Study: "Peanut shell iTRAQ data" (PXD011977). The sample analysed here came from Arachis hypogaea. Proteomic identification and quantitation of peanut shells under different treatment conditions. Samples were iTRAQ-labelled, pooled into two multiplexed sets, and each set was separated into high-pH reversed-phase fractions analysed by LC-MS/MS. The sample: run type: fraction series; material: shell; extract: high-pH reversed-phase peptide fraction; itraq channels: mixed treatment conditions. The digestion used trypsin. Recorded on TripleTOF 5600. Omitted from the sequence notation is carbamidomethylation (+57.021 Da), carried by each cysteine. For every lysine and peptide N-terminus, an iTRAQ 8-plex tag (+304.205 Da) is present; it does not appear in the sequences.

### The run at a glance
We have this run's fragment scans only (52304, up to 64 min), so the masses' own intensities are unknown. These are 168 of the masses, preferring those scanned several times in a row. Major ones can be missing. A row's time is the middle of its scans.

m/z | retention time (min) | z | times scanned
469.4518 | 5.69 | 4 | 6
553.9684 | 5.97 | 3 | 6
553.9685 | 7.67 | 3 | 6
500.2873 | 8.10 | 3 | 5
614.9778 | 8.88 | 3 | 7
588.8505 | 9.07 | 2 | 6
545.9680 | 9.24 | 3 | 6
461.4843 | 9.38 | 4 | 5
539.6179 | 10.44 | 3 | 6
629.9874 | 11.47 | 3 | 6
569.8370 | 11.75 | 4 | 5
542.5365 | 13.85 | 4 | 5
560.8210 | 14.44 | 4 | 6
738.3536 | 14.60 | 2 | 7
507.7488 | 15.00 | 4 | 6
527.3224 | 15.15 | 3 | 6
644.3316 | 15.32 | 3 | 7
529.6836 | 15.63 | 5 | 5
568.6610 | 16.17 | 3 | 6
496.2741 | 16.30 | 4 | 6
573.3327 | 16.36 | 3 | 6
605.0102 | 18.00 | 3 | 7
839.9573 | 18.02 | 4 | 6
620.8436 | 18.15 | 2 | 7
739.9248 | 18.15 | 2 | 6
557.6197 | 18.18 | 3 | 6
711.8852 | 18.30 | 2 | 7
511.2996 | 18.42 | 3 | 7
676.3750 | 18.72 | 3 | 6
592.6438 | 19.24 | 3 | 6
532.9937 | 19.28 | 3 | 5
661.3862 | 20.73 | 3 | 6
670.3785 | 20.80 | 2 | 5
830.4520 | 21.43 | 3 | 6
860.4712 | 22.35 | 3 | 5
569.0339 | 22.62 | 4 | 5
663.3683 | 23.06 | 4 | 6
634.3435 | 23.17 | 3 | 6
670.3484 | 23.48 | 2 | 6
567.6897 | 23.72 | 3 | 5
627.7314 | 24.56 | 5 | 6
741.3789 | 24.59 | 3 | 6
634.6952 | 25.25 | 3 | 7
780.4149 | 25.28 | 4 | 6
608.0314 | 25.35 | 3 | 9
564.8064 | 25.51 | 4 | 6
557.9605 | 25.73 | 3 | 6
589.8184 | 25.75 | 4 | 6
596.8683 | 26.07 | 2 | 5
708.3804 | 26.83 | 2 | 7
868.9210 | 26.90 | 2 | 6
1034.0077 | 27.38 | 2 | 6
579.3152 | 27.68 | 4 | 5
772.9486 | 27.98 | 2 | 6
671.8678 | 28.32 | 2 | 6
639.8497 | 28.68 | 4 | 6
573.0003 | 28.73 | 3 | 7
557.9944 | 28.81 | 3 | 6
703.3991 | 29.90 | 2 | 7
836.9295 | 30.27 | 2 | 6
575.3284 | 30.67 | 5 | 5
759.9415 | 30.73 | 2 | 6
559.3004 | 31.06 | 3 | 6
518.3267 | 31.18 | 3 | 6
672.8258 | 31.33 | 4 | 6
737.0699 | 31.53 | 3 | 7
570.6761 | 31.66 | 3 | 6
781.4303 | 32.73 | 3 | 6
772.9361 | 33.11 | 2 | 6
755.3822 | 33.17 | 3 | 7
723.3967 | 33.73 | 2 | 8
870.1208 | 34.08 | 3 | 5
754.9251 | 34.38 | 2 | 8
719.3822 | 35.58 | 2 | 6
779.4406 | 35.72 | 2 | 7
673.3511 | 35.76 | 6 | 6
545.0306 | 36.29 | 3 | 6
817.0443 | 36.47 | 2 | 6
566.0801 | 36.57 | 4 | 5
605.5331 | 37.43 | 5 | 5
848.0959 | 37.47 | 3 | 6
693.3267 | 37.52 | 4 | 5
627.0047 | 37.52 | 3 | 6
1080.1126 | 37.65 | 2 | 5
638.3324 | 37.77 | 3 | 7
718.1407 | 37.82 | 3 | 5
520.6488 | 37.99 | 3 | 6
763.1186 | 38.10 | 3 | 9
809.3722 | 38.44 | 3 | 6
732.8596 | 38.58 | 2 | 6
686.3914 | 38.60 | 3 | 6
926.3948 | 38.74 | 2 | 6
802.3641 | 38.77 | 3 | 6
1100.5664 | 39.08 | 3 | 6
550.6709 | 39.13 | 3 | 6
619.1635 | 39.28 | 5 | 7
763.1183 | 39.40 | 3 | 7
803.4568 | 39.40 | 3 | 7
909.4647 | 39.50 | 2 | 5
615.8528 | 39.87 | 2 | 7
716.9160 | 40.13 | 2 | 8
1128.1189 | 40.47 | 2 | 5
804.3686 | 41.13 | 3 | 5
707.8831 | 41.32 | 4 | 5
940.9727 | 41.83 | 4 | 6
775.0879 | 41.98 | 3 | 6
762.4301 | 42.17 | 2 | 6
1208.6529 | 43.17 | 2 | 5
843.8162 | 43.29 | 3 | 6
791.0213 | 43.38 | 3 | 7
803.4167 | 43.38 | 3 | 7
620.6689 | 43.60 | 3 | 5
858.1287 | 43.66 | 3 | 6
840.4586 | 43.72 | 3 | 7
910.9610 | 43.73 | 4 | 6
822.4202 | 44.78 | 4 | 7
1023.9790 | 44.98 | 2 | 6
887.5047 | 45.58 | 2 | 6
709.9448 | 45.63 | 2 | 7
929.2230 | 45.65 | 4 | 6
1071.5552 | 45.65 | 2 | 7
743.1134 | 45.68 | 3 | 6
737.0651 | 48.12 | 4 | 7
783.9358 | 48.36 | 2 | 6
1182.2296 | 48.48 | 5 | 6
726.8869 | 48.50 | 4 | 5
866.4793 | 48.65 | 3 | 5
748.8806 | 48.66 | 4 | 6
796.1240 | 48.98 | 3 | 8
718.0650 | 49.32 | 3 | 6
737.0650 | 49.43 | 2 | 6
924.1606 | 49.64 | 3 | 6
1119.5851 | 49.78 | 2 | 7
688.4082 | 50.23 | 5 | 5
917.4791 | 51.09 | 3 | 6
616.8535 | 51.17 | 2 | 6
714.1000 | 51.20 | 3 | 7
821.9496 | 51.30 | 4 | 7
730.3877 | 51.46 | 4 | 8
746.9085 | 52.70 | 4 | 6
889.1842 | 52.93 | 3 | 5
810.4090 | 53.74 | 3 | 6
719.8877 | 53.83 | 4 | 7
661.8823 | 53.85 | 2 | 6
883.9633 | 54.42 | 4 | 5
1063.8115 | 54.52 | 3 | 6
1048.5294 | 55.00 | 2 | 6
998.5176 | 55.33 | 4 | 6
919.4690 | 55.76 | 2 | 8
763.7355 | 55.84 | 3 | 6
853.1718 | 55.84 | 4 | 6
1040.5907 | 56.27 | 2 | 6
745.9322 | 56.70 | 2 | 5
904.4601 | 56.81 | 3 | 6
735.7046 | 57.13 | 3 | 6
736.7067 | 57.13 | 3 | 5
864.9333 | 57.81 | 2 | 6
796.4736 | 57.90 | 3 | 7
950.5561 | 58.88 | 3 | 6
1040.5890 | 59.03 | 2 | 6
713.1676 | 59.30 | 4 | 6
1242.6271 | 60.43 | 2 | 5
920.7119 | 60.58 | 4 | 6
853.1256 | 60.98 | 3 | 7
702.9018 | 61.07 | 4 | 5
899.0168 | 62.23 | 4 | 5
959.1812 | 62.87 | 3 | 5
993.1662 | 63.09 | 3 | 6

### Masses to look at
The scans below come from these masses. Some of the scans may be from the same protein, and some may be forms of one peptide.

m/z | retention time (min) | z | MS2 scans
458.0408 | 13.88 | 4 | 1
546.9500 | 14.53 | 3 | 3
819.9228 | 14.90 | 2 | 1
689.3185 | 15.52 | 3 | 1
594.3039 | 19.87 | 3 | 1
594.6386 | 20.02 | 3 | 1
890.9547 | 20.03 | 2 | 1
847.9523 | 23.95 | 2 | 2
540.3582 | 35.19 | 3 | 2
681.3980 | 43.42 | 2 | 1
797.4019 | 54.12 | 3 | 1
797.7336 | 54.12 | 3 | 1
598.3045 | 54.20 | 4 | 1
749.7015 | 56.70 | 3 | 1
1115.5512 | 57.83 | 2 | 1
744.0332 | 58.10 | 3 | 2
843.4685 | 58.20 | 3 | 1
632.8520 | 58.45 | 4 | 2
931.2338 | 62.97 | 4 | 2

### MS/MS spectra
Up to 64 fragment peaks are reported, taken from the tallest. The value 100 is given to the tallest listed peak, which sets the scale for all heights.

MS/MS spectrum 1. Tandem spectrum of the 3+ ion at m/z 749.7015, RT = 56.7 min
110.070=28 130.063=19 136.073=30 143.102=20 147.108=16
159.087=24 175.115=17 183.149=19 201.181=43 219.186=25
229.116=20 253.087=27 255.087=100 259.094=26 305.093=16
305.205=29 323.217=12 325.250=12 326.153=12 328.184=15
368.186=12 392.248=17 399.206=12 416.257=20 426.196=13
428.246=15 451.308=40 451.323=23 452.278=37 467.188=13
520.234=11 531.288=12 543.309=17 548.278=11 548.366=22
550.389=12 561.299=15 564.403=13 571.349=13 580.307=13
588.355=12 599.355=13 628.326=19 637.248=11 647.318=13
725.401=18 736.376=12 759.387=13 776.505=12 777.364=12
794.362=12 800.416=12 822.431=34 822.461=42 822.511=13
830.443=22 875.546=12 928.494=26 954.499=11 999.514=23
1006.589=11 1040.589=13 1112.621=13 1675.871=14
Top hit: FFSNQALQAIDHVMM(ox)SS picked at isotope +1 (prob. 20%); FFSNQALQAIDHVM(ox)MSS picked at isotope +1 (prob. 15%); none of these (prob. 65%)
Localization is not certain.
Source protein: Serine/threonine-protein phosphatase 2A 65 kDa regulatory subunit A beta isoform (Ahy_B09g099819, A0A444XUZ9), if the peptide is right
Ions assigned under the best match: 452.278: b1+; 110.070: Imm-H; 928.494: b5+; 999.514: b6+; 571.349: a2+; 599.355: b2+; 1112.621: b7+; 800.416: b4+

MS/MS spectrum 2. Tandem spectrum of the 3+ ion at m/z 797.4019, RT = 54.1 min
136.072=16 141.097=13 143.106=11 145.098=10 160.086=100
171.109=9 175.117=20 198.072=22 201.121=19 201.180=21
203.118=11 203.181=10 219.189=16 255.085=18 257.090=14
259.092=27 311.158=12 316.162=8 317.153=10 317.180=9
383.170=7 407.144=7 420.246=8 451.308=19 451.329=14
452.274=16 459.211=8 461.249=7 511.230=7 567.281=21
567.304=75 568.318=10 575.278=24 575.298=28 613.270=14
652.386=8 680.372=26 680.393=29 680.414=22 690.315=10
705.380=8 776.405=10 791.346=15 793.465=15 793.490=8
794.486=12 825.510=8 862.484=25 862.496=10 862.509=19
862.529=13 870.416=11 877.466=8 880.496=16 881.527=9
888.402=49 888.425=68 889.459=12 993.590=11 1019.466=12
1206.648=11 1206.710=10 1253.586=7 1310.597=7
Top hit: FDILSLSGSFMPTDNQGTR (prob. 99%)
Source protein: AT-hook motif nuclear-localized protein (Ahy_A02g005333, A0A445E6F4)
Ions assigned: 567.304: b2+; 888.425: y8+; 680.393: b3+; 575.298: y5+; 175.117: y1+; 452.274: b1+; 880.496: b5+; 793.465: b4+; 1019.466: y9+; 993.590: b6+; 1206.648: b9-H2O+; 870.416: y8-H2O+; 862.496: b5-H2O+; 690.315: y6+; 316.162: y3-NH3+; 652.386: a3+; 1310.597: y12+; 461.249: y4+

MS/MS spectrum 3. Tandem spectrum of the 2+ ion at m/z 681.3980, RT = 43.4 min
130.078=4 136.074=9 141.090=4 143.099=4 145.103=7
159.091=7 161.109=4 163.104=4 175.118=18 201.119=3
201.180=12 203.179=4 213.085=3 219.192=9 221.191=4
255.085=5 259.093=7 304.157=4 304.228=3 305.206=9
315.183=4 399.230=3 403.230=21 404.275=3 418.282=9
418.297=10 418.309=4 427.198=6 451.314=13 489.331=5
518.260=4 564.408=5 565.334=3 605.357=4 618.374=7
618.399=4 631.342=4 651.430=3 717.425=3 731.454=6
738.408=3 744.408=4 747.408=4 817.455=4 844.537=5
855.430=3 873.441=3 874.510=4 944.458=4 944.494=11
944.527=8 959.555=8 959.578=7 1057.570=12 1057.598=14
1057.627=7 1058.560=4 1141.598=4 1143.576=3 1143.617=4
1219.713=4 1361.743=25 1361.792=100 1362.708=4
Top hit: LAELLDVER (prob. 99%)
Source protein: poly(A)-specific ribonuclease (Ahy_A10g048332, A0A445B4V6)
Ions assigned: 1361.792: prec+; 403.230: y3+; 175.118: y1+; 944.494: y8+; 418.297: b1+; 959.578: b6+; 618.374: b3+; 731.454: b4+; 489.331: b2+; 844.537: b5+; 518.260: y4+; 631.342: y5+; 304.157: y2+

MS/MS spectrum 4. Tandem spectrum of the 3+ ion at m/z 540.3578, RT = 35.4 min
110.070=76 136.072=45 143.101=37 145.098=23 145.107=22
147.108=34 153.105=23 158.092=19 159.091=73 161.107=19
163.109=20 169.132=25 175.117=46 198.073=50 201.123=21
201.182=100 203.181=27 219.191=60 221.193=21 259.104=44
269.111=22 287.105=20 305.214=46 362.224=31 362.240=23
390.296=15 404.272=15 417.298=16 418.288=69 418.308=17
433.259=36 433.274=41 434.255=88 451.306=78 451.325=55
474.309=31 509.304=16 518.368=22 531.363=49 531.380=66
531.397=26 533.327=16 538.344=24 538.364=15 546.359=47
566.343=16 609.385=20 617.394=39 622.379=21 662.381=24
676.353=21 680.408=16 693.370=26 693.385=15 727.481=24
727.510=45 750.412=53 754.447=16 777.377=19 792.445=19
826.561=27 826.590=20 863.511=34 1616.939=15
Top hit: LLPVVIAASK (prob. 90%)
Source protein: Serine/threonine-protein phosphatase 2A 65 kDa regulatory subunit A beta isoform (Ahy_B09g099819, A0A444XUZ9)
Ions assigned: 531.380: b2+; 451.325: y1+; 305.214: whole tag; 727.510: b4+; 826.561: b5+; 538.344: y2+; 609.385: y3+; 390.296: a1+

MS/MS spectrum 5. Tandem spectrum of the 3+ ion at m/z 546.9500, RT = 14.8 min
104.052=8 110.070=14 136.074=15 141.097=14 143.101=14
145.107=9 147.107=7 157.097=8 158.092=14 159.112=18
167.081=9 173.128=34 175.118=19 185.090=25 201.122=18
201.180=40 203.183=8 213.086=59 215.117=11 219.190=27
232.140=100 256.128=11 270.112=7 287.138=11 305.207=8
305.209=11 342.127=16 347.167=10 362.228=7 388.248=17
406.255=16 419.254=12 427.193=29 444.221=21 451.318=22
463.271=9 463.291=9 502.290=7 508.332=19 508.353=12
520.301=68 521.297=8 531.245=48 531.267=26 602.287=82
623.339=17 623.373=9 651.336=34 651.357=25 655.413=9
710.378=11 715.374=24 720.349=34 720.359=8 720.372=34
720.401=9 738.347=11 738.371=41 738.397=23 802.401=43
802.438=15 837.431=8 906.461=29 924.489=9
Top hit: TGGMSVSLASPDGR (prob. 99%)
Source protein: AT-hook motif nuclear-localized protein (Ahy_A02g005333, A0A445E6F4)
Ions assigned: 232.140: y2+; 602.287: y6+; 520.301: b3+; 213.086: internal PD; 531.245: y5+; 802.401: y8+; 738.371: b5+; 173.128: internal SL-CO; 651.336: b4+; 906.461: b7-H2O+; 427.193: y4-NH3+; 185.090: internal SP; 715.374: y7+; 444.221: y4+; 175.118: y1+; 201.122: internal SL; 406.255: b1+; 158.092: y1-NH3+; 710.378: a5+; 256.128: internal ASP; 305.209: whole tag; 215.117: y2-NH3+; 347.167: y3+; 463.271: b2+; 924.489: b7+; 167.081: internal SP-H2O; 837.431: b6+; 104.052: Imm-M; 157.097: internal SP-CO; 720.359: b5-H2O+; 502.290: b3-H2O+

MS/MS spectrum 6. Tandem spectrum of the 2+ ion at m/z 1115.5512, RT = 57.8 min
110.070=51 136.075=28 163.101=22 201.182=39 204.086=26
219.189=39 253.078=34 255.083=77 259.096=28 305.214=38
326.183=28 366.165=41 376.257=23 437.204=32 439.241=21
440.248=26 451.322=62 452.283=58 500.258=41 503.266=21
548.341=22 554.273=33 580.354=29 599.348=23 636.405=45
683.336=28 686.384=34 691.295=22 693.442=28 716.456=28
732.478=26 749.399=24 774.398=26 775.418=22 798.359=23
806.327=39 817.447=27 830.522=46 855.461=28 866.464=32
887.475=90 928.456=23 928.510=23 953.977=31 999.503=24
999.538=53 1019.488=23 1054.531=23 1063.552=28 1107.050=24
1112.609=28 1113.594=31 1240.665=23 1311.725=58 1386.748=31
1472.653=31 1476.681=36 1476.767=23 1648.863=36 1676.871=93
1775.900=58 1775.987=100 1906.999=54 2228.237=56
Top hit: FFSNQALQAIDHVMMSS (prob. 99%)
Source protein: Serine/threonine-protein phosphatase 2A 65 kDa regulatory subunit A beta isoform (Ahy_B09g099819, A0A444XUZ9)
Ions assigned: 1676.871: b12+; 452.283: b1+; 1311.725: b9+; 1906.999: b14+; 110.070: Imm-H; 806.327: y7+; 305.214: whole tag; 686.384: b3+; 953.977: b14++; 1112.609: b7+; 999.503: b6+; 1107.050: prec-NH3++; 1054.531: b16-NH3++; 1240.665: b8+; 599.348: b2+; 691.295: y6+

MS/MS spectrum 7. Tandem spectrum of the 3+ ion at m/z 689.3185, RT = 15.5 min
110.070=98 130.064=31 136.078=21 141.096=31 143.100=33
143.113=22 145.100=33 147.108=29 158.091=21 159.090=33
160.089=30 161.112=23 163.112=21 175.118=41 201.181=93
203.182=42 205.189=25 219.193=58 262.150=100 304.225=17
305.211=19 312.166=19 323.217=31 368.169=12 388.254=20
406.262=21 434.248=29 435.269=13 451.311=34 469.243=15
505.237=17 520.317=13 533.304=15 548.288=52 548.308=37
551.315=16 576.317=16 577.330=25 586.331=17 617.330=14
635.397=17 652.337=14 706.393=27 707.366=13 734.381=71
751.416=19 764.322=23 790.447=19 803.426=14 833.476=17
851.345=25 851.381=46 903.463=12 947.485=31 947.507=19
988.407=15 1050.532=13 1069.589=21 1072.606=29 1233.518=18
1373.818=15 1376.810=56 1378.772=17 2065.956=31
Top hit: ENWVNMHSMQQDSR (prob. 99%)
Source protein: AT-hook motif nuclear-localized protein (Ahy_A02g005333, A0A445E6F4)
Ions assigned: 262.150: y2+; 110.070: Imm-H; 734.381: b3+; 548.288: b2+; 851.381: y7+; 175.118: y1+; 159.090: Imm-W; 947.485: b5+; 434.248: b1+; 706.393: a3+; 764.322: y6+; 158.091: y1-NH3+; 406.262: a1+; 305.211: whole tag; 1233.518: y10+; 505.237: y4+; 988.407: y8+

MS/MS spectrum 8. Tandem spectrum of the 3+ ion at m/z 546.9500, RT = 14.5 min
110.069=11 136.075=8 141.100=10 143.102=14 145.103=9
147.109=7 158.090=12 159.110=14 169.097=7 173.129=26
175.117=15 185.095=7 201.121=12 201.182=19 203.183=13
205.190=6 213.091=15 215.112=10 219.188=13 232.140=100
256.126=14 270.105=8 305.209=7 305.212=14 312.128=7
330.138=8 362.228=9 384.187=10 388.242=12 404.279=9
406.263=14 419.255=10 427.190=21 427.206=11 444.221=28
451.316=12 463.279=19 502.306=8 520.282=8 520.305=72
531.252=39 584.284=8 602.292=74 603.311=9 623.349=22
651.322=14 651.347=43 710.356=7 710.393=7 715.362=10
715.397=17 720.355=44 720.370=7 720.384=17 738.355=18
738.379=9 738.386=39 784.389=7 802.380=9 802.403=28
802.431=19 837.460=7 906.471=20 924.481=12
Same precursor as scan 5 and at about the same time. Recurring here: scan 5's b7+, y1+, y2+, y4+, y5+, y6+, y7+ and y8+.
Top hit: TGGMSVSLASPDGR (prob. 99%)
Source protein: AT-hook motif nuclear-localized protein (Ahy_A02g005333, A0A445E6F4)
Ions assigned: 232.140: y2+; 602.292: y6+; 520.305: b3+; 651.347: b4+; 531.252: y5+; 444.221: y4+; 802.403: y8+; 623.349: a4+; 427.190: y4-NH3+; 906.471: b7-H2O+; 463.279: b2+; 175.117: y1+; 406.263: b1+; 305.212: whole tag; 924.481: b7+; 158.090: y1-NH3+; 715.362: y7+; 215.112: y2-NH3+; 738.379: b5+; 584.284: y6-H2O+; 330.138: y3-NH3+; 784.389: y8-H2O+; 837.460: b6+; 720.370: b5-H2O+

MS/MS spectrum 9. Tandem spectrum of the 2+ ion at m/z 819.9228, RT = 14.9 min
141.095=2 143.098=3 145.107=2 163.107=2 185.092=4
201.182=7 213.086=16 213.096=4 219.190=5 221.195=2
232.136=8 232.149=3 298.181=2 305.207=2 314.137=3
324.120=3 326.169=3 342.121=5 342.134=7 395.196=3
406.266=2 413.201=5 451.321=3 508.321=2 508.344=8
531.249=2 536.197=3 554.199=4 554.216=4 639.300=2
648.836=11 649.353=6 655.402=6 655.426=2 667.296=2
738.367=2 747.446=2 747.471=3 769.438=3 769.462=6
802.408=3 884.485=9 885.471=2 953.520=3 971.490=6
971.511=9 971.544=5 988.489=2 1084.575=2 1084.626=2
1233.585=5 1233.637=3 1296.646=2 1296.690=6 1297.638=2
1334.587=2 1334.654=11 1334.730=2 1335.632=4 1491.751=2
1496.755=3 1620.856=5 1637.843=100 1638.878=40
The same neutral mass as scan 5, in a different charge state and at about the same time. The peaks in common include scan 5's b1+, b5+, y2+, y5+ and y8+.
Top hit: TGGMSVSLASPDGR (prob. 90%)
Source protein: AT-hook motif nuclear-localized protein (Ahy_A02g005333, A0A445E6F4)
Ions assigned: 232.136: y2+; 971.490: y10-NH3+; 1233.585: y13+; 802.408: y8+; 988.489: y10+; 738.367: b5+; 406.266: b1+; 531.249: y5+

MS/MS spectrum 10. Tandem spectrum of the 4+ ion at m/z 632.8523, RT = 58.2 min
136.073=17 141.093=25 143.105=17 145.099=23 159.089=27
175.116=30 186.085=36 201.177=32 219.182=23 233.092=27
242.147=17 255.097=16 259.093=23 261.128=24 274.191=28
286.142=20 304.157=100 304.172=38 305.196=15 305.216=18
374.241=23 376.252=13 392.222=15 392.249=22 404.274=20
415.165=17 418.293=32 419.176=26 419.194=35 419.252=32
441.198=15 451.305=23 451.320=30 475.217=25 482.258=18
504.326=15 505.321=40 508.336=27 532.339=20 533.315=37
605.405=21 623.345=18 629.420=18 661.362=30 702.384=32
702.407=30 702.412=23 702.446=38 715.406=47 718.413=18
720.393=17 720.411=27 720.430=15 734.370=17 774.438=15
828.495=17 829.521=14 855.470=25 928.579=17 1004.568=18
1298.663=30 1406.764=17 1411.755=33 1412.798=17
Top hit: SLQSVGQIIGEVLRPLDN(deam)ER (prob. 98%)
Source protein: AAA+ ATPase domain-containing protein (Ahy_A06g026310, A0A445CK35)
Ions assigned: 304.157: y2+; 505.321: b2+; 419.194: y3+; 1411.755: y12+; 1298.663: y11+; 175.116: y1+; 702.407: b4-H2O+; 720.411: b4+; 855.470: y15++; 259.093: y4-NH3++; 392.249: b1+; 1004.568: b7+; 441.198: internal PLDN(deam)

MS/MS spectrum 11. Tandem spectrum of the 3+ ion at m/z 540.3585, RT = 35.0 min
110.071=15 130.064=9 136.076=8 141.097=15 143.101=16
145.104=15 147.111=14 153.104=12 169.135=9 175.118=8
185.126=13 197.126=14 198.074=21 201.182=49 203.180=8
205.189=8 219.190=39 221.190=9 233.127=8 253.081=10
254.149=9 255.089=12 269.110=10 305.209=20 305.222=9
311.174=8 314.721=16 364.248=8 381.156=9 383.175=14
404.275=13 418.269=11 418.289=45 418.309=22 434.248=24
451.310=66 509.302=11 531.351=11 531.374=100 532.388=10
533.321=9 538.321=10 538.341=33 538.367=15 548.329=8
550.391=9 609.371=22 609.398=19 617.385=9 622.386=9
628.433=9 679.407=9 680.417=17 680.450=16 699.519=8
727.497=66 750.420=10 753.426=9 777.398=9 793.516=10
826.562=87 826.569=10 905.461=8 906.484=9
Same precursor as scan 4 and at about the same time. The peaks in common include that scan's b2+, b4+, b5+, y2+ and y3+.
Top hit: LLPVVIAASK (prob. 99%)
Source protein: Serine/threonine-protein phosphatase 2A 65 kDa regulatory subunit A beta isoform (Ahy_B09g099819, A0A444XUZ9)
Ions assigned: 531.374: b2+; 451.310: y1+; 727.497: b4+; 418.289: b1+; 538.341: y2+; 305.209: whole tag; 609.398: y3+; 680.417: y4+; 826.569: b5+; 793.516: y5+; 628.433: b3+

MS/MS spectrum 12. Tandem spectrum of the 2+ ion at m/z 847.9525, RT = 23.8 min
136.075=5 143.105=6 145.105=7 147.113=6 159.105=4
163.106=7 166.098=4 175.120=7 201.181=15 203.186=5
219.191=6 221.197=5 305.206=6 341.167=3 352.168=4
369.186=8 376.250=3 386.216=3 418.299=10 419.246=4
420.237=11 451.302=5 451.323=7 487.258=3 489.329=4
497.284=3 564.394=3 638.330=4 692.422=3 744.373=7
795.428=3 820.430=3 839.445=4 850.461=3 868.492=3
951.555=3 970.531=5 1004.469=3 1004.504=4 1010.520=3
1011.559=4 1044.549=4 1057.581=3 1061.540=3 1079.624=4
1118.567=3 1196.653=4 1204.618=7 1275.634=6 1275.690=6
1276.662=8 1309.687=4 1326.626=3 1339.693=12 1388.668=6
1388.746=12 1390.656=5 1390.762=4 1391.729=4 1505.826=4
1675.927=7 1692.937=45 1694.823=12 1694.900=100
Top hit: DAFSIIQETPNR (prob. 99%)
Source protein: Kinesin motor domain-containing protein (Ahy_B06g080121, A0A444YH50)
Ions assigned: 1694.900: prec+; 1388.746: b10-H2O+; 420.237: b1+; 369.186: y3-NH3+; 1204.618: y10+; 175.120: y1+; 744.373: y6+; 1275.690: y11+; 970.531: y8+; 839.445: prec-NH3++; 1079.624: b7+; 1309.687: b9+; 638.330: y11++; 487.258: y4+; 386.216: y3+; 951.555: b6+; 1057.581: y9+

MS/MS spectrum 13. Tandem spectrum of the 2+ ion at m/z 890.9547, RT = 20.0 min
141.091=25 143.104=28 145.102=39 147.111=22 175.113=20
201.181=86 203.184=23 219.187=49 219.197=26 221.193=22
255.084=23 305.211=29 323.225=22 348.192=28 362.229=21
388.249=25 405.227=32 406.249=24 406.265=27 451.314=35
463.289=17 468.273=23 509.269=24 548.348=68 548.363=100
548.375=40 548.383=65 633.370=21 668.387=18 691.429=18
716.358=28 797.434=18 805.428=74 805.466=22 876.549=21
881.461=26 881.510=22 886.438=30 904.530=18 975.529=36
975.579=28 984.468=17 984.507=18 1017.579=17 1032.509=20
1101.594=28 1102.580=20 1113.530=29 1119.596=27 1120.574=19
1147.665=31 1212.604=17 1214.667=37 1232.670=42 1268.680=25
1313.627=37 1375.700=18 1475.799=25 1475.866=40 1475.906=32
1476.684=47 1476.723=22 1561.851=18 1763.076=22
Top hit: YTVEHMPVDVMR (prob. 90%)
Source protein: Uncharacterized protein (Ahy_A07g034437, A0A445CBU8)
Ions assigned: 1313.627: y11+; 405.227: y3+; 1113.530: y9+; 305.211: whole tag; 468.273: b1+; 797.434: b4+; 668.387: b3+; 984.468: y8+; 1212.604: y10+

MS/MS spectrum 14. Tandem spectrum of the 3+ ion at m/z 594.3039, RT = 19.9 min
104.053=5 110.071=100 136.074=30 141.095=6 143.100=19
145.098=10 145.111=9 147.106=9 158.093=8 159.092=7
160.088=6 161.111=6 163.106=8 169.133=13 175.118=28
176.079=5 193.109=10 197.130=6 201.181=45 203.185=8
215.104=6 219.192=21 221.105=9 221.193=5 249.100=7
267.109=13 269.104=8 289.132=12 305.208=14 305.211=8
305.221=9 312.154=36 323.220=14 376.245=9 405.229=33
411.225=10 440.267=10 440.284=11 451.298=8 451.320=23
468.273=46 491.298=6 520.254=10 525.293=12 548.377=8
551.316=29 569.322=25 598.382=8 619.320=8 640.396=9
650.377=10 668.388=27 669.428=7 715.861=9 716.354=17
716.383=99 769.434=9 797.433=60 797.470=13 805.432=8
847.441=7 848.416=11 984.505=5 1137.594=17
Same neutral mass as scan 13, in a different charge state and at about the same time. The peaks in common include that scan's b1+, b3+, b4+ and y3+.
Top hit: YTVEHMPVDVMR (prob. 99%)
Source protein: Uncharacterized protein (Ahy_A07g034437, A0A445CBU8)
Ions assigned: 110.071: Imm-H; 716.383: y6+; 797.433: b4+; 468.273: b1+; 312.154: internal PVD; 405.229: y3+; 136.074: Imm-Y; 551.316: b2-H2O+; 175.118: y1+; 668.388: b3+; 569.322: b2+; 169.133: internal PV-CO; 267.109: internal EH; 289.132: y2-NH3+; 440.284: a1+; 650.377: b3-H2O+; 520.254: y4+; 411.225: internal PVDV; 769.434: a4+; 640.396: a3+; 619.320: y5+; 305.211: whole tag; 269.104: internal HM; 158.093: y1-NH3+; 215.104: internal VD; 197.130: internal PV; 104.053: Imm-M

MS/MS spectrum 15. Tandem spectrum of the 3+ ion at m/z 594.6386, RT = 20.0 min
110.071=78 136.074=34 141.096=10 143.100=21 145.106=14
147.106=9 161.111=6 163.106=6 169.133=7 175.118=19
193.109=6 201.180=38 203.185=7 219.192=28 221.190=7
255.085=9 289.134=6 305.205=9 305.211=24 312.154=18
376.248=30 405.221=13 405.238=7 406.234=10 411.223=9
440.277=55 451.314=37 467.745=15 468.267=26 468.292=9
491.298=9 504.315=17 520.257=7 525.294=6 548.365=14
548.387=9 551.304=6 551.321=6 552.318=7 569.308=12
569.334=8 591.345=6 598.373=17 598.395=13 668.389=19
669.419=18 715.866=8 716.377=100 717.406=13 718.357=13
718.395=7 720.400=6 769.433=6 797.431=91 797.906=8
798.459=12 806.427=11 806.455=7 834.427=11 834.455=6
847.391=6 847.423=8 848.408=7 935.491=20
Top hit: YTVEHMPVDVMR picked at isotope +1 (prob. 99%)
Source protein: Uncharacterized protein (Ahy_A07g034437, A0A445CBU8)
Ions assigned: 716.377: y6+; 797.431: b4+; 110.071: Imm-H; 440.277: a1+; 136.074: Imm-Y; 468.267: b1+; 305.211: whole tag; 175.118: y1+; 668.389: b3+; 312.154: internal PVD; 467.745: b5++; 405.221: y3+; 411.223: internal PVDV; 847.423: y7+; 569.334: b2+; 520.257: y4+; 289.134: y2-NH3+; 551.321: b2-H2O+; 769.433: a4+

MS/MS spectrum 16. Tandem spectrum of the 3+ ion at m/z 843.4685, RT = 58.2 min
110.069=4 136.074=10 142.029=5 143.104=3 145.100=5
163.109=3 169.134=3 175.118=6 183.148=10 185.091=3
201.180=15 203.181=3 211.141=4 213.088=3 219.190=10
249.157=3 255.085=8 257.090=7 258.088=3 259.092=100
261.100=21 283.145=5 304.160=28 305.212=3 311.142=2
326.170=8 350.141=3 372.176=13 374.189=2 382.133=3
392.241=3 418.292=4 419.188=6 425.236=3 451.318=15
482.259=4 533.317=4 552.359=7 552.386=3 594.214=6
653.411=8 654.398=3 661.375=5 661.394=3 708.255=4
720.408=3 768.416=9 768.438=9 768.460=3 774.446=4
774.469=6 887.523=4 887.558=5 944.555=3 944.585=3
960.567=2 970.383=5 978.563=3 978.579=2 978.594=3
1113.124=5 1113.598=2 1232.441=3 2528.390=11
The same neutral mass as scan 10, in a different charge state and at about the same time. Shared peaks include scan 10's b1+, b4+, y1+, y2+ and y3+.
Top hit: SLQSVGQIIGEVLRPLDN(deam)ER (prob. 60%); none of these (prob. 40%)
Source protein: AAA+ ATPase domain-containing protein (Ahy_A06g026310, A0A445CK35), if the peptide is right
Ions assigned: 259.092: y4-NH3++; 304.160: y2+; 2528.390: prec+; 175.118: y1+; 419.188: y3+; 1113.124: b18++; 392.241: b1+; 305.212: whole tag; 720.408: b4+

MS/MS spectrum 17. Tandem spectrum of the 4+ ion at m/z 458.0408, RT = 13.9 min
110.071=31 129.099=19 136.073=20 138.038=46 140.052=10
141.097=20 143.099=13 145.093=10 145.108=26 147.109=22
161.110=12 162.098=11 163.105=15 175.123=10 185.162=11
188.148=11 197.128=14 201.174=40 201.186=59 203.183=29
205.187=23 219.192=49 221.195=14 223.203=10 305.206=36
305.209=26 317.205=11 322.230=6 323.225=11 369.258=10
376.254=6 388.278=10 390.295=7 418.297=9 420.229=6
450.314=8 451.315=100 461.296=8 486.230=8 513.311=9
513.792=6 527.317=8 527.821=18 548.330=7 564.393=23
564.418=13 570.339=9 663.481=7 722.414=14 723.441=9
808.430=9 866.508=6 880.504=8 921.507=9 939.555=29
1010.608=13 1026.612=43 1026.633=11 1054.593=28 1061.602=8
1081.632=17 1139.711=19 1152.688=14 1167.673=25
Top hit: KSDAAALLK (prob. 90%)
Source protein: TATA element modulatory factor 1 TATA binding domain-containing protein (Ahy_A07g037330, A0A445CIF7)
Ions assigned: 451.315: y1+; 939.555: b3+; 305.209: whole tag; 564.393: y2+; 1081.632: b5+; 1152.688: b6+; 1010.608: b4+; 369.258: b1++

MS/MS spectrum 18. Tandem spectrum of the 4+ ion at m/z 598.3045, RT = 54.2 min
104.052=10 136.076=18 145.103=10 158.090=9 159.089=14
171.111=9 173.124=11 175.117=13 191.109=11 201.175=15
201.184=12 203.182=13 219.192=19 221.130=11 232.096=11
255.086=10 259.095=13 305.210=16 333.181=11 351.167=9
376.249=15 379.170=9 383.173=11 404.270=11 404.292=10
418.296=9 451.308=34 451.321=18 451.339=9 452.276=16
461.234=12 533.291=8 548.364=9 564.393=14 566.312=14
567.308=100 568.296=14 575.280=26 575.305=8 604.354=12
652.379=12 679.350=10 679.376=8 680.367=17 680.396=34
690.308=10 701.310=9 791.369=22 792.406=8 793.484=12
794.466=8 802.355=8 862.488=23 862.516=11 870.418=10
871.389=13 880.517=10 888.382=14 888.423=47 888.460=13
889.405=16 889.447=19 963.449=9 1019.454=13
The same neutral mass as scan 2, in a different charge state and at about the same time. The peaks in common include that scan's b1+, b2+, b3+, b4+, y1+, y6+, y8+ and y9+.
Top hit: FDILSLSGSFMPTDNQGTR (prob. 99%)
Source protein: AT-hook motif nuclear-localized protein (Ahy_A02g005333, A0A445E6F4)
Ions assigned: 567.308: b2+; 888.423: y8+; 680.396: b3+; 575.280: y5+; 862.488: b5-H2O+; 791.369: y7+; 305.210: whole tag; 452.276: b1+; 175.117: y1+; 871.389: y8-NH3+; 1019.454: y9+; 793.484: b4+; 870.418: y8-H2O+; 104.052: Imm-M; 880.517: b5+; 690.308: y6+; 158.090: y1-NH3+

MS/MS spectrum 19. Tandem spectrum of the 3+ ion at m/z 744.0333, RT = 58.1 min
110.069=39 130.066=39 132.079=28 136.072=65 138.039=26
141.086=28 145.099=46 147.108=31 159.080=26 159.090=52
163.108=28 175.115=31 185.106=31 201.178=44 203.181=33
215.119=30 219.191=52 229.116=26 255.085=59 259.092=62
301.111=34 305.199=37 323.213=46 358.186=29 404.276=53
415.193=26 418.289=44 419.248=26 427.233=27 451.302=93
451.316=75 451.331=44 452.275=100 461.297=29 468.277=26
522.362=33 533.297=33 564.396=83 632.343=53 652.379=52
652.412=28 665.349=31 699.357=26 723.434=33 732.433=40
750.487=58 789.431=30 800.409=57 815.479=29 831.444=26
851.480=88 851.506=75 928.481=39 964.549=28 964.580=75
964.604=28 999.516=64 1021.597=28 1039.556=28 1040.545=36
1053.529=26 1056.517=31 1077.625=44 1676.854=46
Same neutral mass as scan 6, in a different charge state and at about the same time. Recurring here: scan 6's b1+, b6+ and b12+.
Top hit: FFSNQALQAIDHVMMSS (prob. 90%)
Source protein: Serine/threonine-protein phosphatase 2A 65 kDa regulatory subunit A beta isoform (Ahy_B09g099819, A0A444XUZ9)
Ions assigned: 452.275: b1+; 999.516: b6+; 800.409: b4+; 1676.854: b12+; 110.069: Imm-H; 928.481: b5+

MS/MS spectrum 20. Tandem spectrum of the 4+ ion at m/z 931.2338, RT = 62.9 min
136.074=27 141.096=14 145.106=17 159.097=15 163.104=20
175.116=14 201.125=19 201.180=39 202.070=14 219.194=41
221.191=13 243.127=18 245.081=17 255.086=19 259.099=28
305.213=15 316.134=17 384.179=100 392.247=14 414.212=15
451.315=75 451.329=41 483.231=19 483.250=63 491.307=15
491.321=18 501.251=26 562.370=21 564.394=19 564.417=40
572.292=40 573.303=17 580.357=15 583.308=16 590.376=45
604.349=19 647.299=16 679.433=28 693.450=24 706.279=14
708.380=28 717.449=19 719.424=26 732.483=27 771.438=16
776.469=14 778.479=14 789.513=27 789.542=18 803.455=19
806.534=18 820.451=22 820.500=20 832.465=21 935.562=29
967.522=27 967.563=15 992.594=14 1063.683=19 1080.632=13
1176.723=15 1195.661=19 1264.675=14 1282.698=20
Top hit: SVVETFLDSLPSMFQDNANVESAFGPALK (prob. 90%)
Source protein: Protein transport protein Sec24-like (Ahy_B06g080897, A0A444YJC7)
Ions assigned: 451.315: y1+; 590.376: b3+; 789.513: y5+; 732.483: y4+; 967.522: b6+; 719.424: b4+; 1282.698: b9+; 1195.661: b8+; 564.394: y2+; 316.134: internal PSM; 491.307: b2+; 305.213: whole tag; 706.279: internal PSMFQD; 1264.675: b9-H2O+; 392.247: b1+; 1080.632: b7+

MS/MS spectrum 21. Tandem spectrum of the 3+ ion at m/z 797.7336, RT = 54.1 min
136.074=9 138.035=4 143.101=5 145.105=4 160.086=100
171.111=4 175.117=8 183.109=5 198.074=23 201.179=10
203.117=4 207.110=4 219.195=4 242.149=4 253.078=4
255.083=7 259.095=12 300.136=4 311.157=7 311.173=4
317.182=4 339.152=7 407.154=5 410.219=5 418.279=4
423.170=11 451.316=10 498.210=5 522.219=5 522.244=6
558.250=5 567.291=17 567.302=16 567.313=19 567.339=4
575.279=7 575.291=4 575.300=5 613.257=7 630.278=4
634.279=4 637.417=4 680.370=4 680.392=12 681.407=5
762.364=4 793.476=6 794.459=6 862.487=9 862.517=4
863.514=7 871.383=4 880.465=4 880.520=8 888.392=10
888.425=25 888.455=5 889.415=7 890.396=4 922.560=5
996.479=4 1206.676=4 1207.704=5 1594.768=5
Top hit: FDILSLSGSFMPTDNQGTR picked at isotope +1 (prob. 90%)
Source protein: AT-hook motif nuclear-localized protein (Ahy_A02g005333, A0A445E6F4)
Ions assigned: 888.425: y8+; 567.313: b2+; 680.392: b3+; 862.487: b5-H2O+; 175.117: y1+; 880.520: b5+; 793.476: b4+; 1206.676: b9-H2O+; 575.291: y5+; 871.383: y8-NH3+

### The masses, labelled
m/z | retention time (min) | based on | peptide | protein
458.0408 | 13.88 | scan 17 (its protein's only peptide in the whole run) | KSDAAALLK | TATA element modulatory factor 1 TATA binding domain-containing protein (A0A445CIF7) (rests on one peptide)
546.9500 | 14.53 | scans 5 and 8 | TGGMSVSLASPDGR | AT-hook motif nuclear-localized protein (A0A445E6F4)
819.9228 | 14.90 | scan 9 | TGGMSVSLASPDGR | AT-hook motif nuclear-localized protein (A0A445E6F4)
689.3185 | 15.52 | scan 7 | ENWVNMHSMQQDSR | AT-hook motif nuclear-localized protein (A0A445E6F4)
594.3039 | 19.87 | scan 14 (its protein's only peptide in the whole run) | YTVEHMPVDVMR | Uncharacterized protein (A0A445CBU8) (rests on one peptide)
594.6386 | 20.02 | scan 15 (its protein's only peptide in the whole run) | YTVEHMPVDVMR picked at isotope +1 | Uncharacterized protein (A0A445CBU8) (rests on one peptide)
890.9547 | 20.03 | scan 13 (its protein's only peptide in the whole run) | YTVEHMPVDVMR | Uncharacterized protein (A0A445CBU8) (rests on one peptide)
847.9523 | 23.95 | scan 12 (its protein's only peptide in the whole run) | DAFSIIQETPNR | Kinesin motor domain-containing protein (A0A444YH50) (rests on one peptide)
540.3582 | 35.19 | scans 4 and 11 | LLPVVIAASK | Serine/threonine-protein phosphatase 2A 65 kDa regulatory subunit A beta isoform (A0A444XUZ9)
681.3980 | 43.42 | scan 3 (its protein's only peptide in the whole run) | LAELLDVER | poly(A)-specific ribonuclease (A0A445B4V6) (rests on one peptide)
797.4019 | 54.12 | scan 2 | FDILSLSGSFMPTDNQGTR | AT-hook motif nuclear-localized protein (A0A445E6F4)
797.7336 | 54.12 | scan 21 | FDILSLSGSFMPTDNQGTR picked at isotope +1 | AT-hook motif nuclear-localized protein (A0A445E6F4)
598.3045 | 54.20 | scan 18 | FDILSLSGSFMPTDNQGTR | AT-hook motif nuclear-localized protein (A0A445E6F4)
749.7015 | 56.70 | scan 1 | FFSNQALQAIDHVMM(ox)SS picked at isotope +1 (only a guess) | Serine/threonine-protein phosphatase 2A 65 kDa regulatory subunit A beta isoform (A0A444XUZ9), if the peptide is right
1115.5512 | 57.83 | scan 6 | FFSNQALQAIDHVMMSS | Serine/threonine-protein phosphatase 2A 65 kDa regulatory subunit A beta isoform (A0A444XUZ9)
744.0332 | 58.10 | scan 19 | FFSNQALQAIDHVMMSS | Serine/threonine-protein phosphatase 2A 65 kDa regulatory subunit A beta isoform (A0A444XUZ9)
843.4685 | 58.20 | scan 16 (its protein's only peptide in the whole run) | SLQSVGQIIGEVLRPLDN(deam)ER (uncertain) | AAA+ ATPase domain-containing protein (A0A445CK35), if the peptide is right (rests on one peptide)
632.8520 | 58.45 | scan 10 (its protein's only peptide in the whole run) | SLQSVGQIIGEVLRPLDN(deam)ER | AAA+ ATPase domain-containing protein (A0A445CK35) (rests on one peptide)
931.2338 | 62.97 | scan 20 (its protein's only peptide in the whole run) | SVVETFLDSLPSMFQDNANVESAFGPALK | Protein transport protein Sec24-like (A0A444YJC7) (rests on one peptide)

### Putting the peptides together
- Scans 2, 5, 7, 8, 9, 18 and 21: 3 peptides of AT-hook motif nuclear-localized protein (Ahy_A02g005333, A0A445E6F4). These scans cover residues 224-242, 245-258 and 354-367 of its 380 residues.
- Scans 4, 6, 11 and 19: 2 peptides of Serine/threonine-protein phosphatase 2A 65 kDa regulatory subunit A beta isoform (Ahy_B09g099819, A0A444XUZ9). These scans cover residues 513-522 and 569-585 of its 585 residues. Scan 1 may belong here too.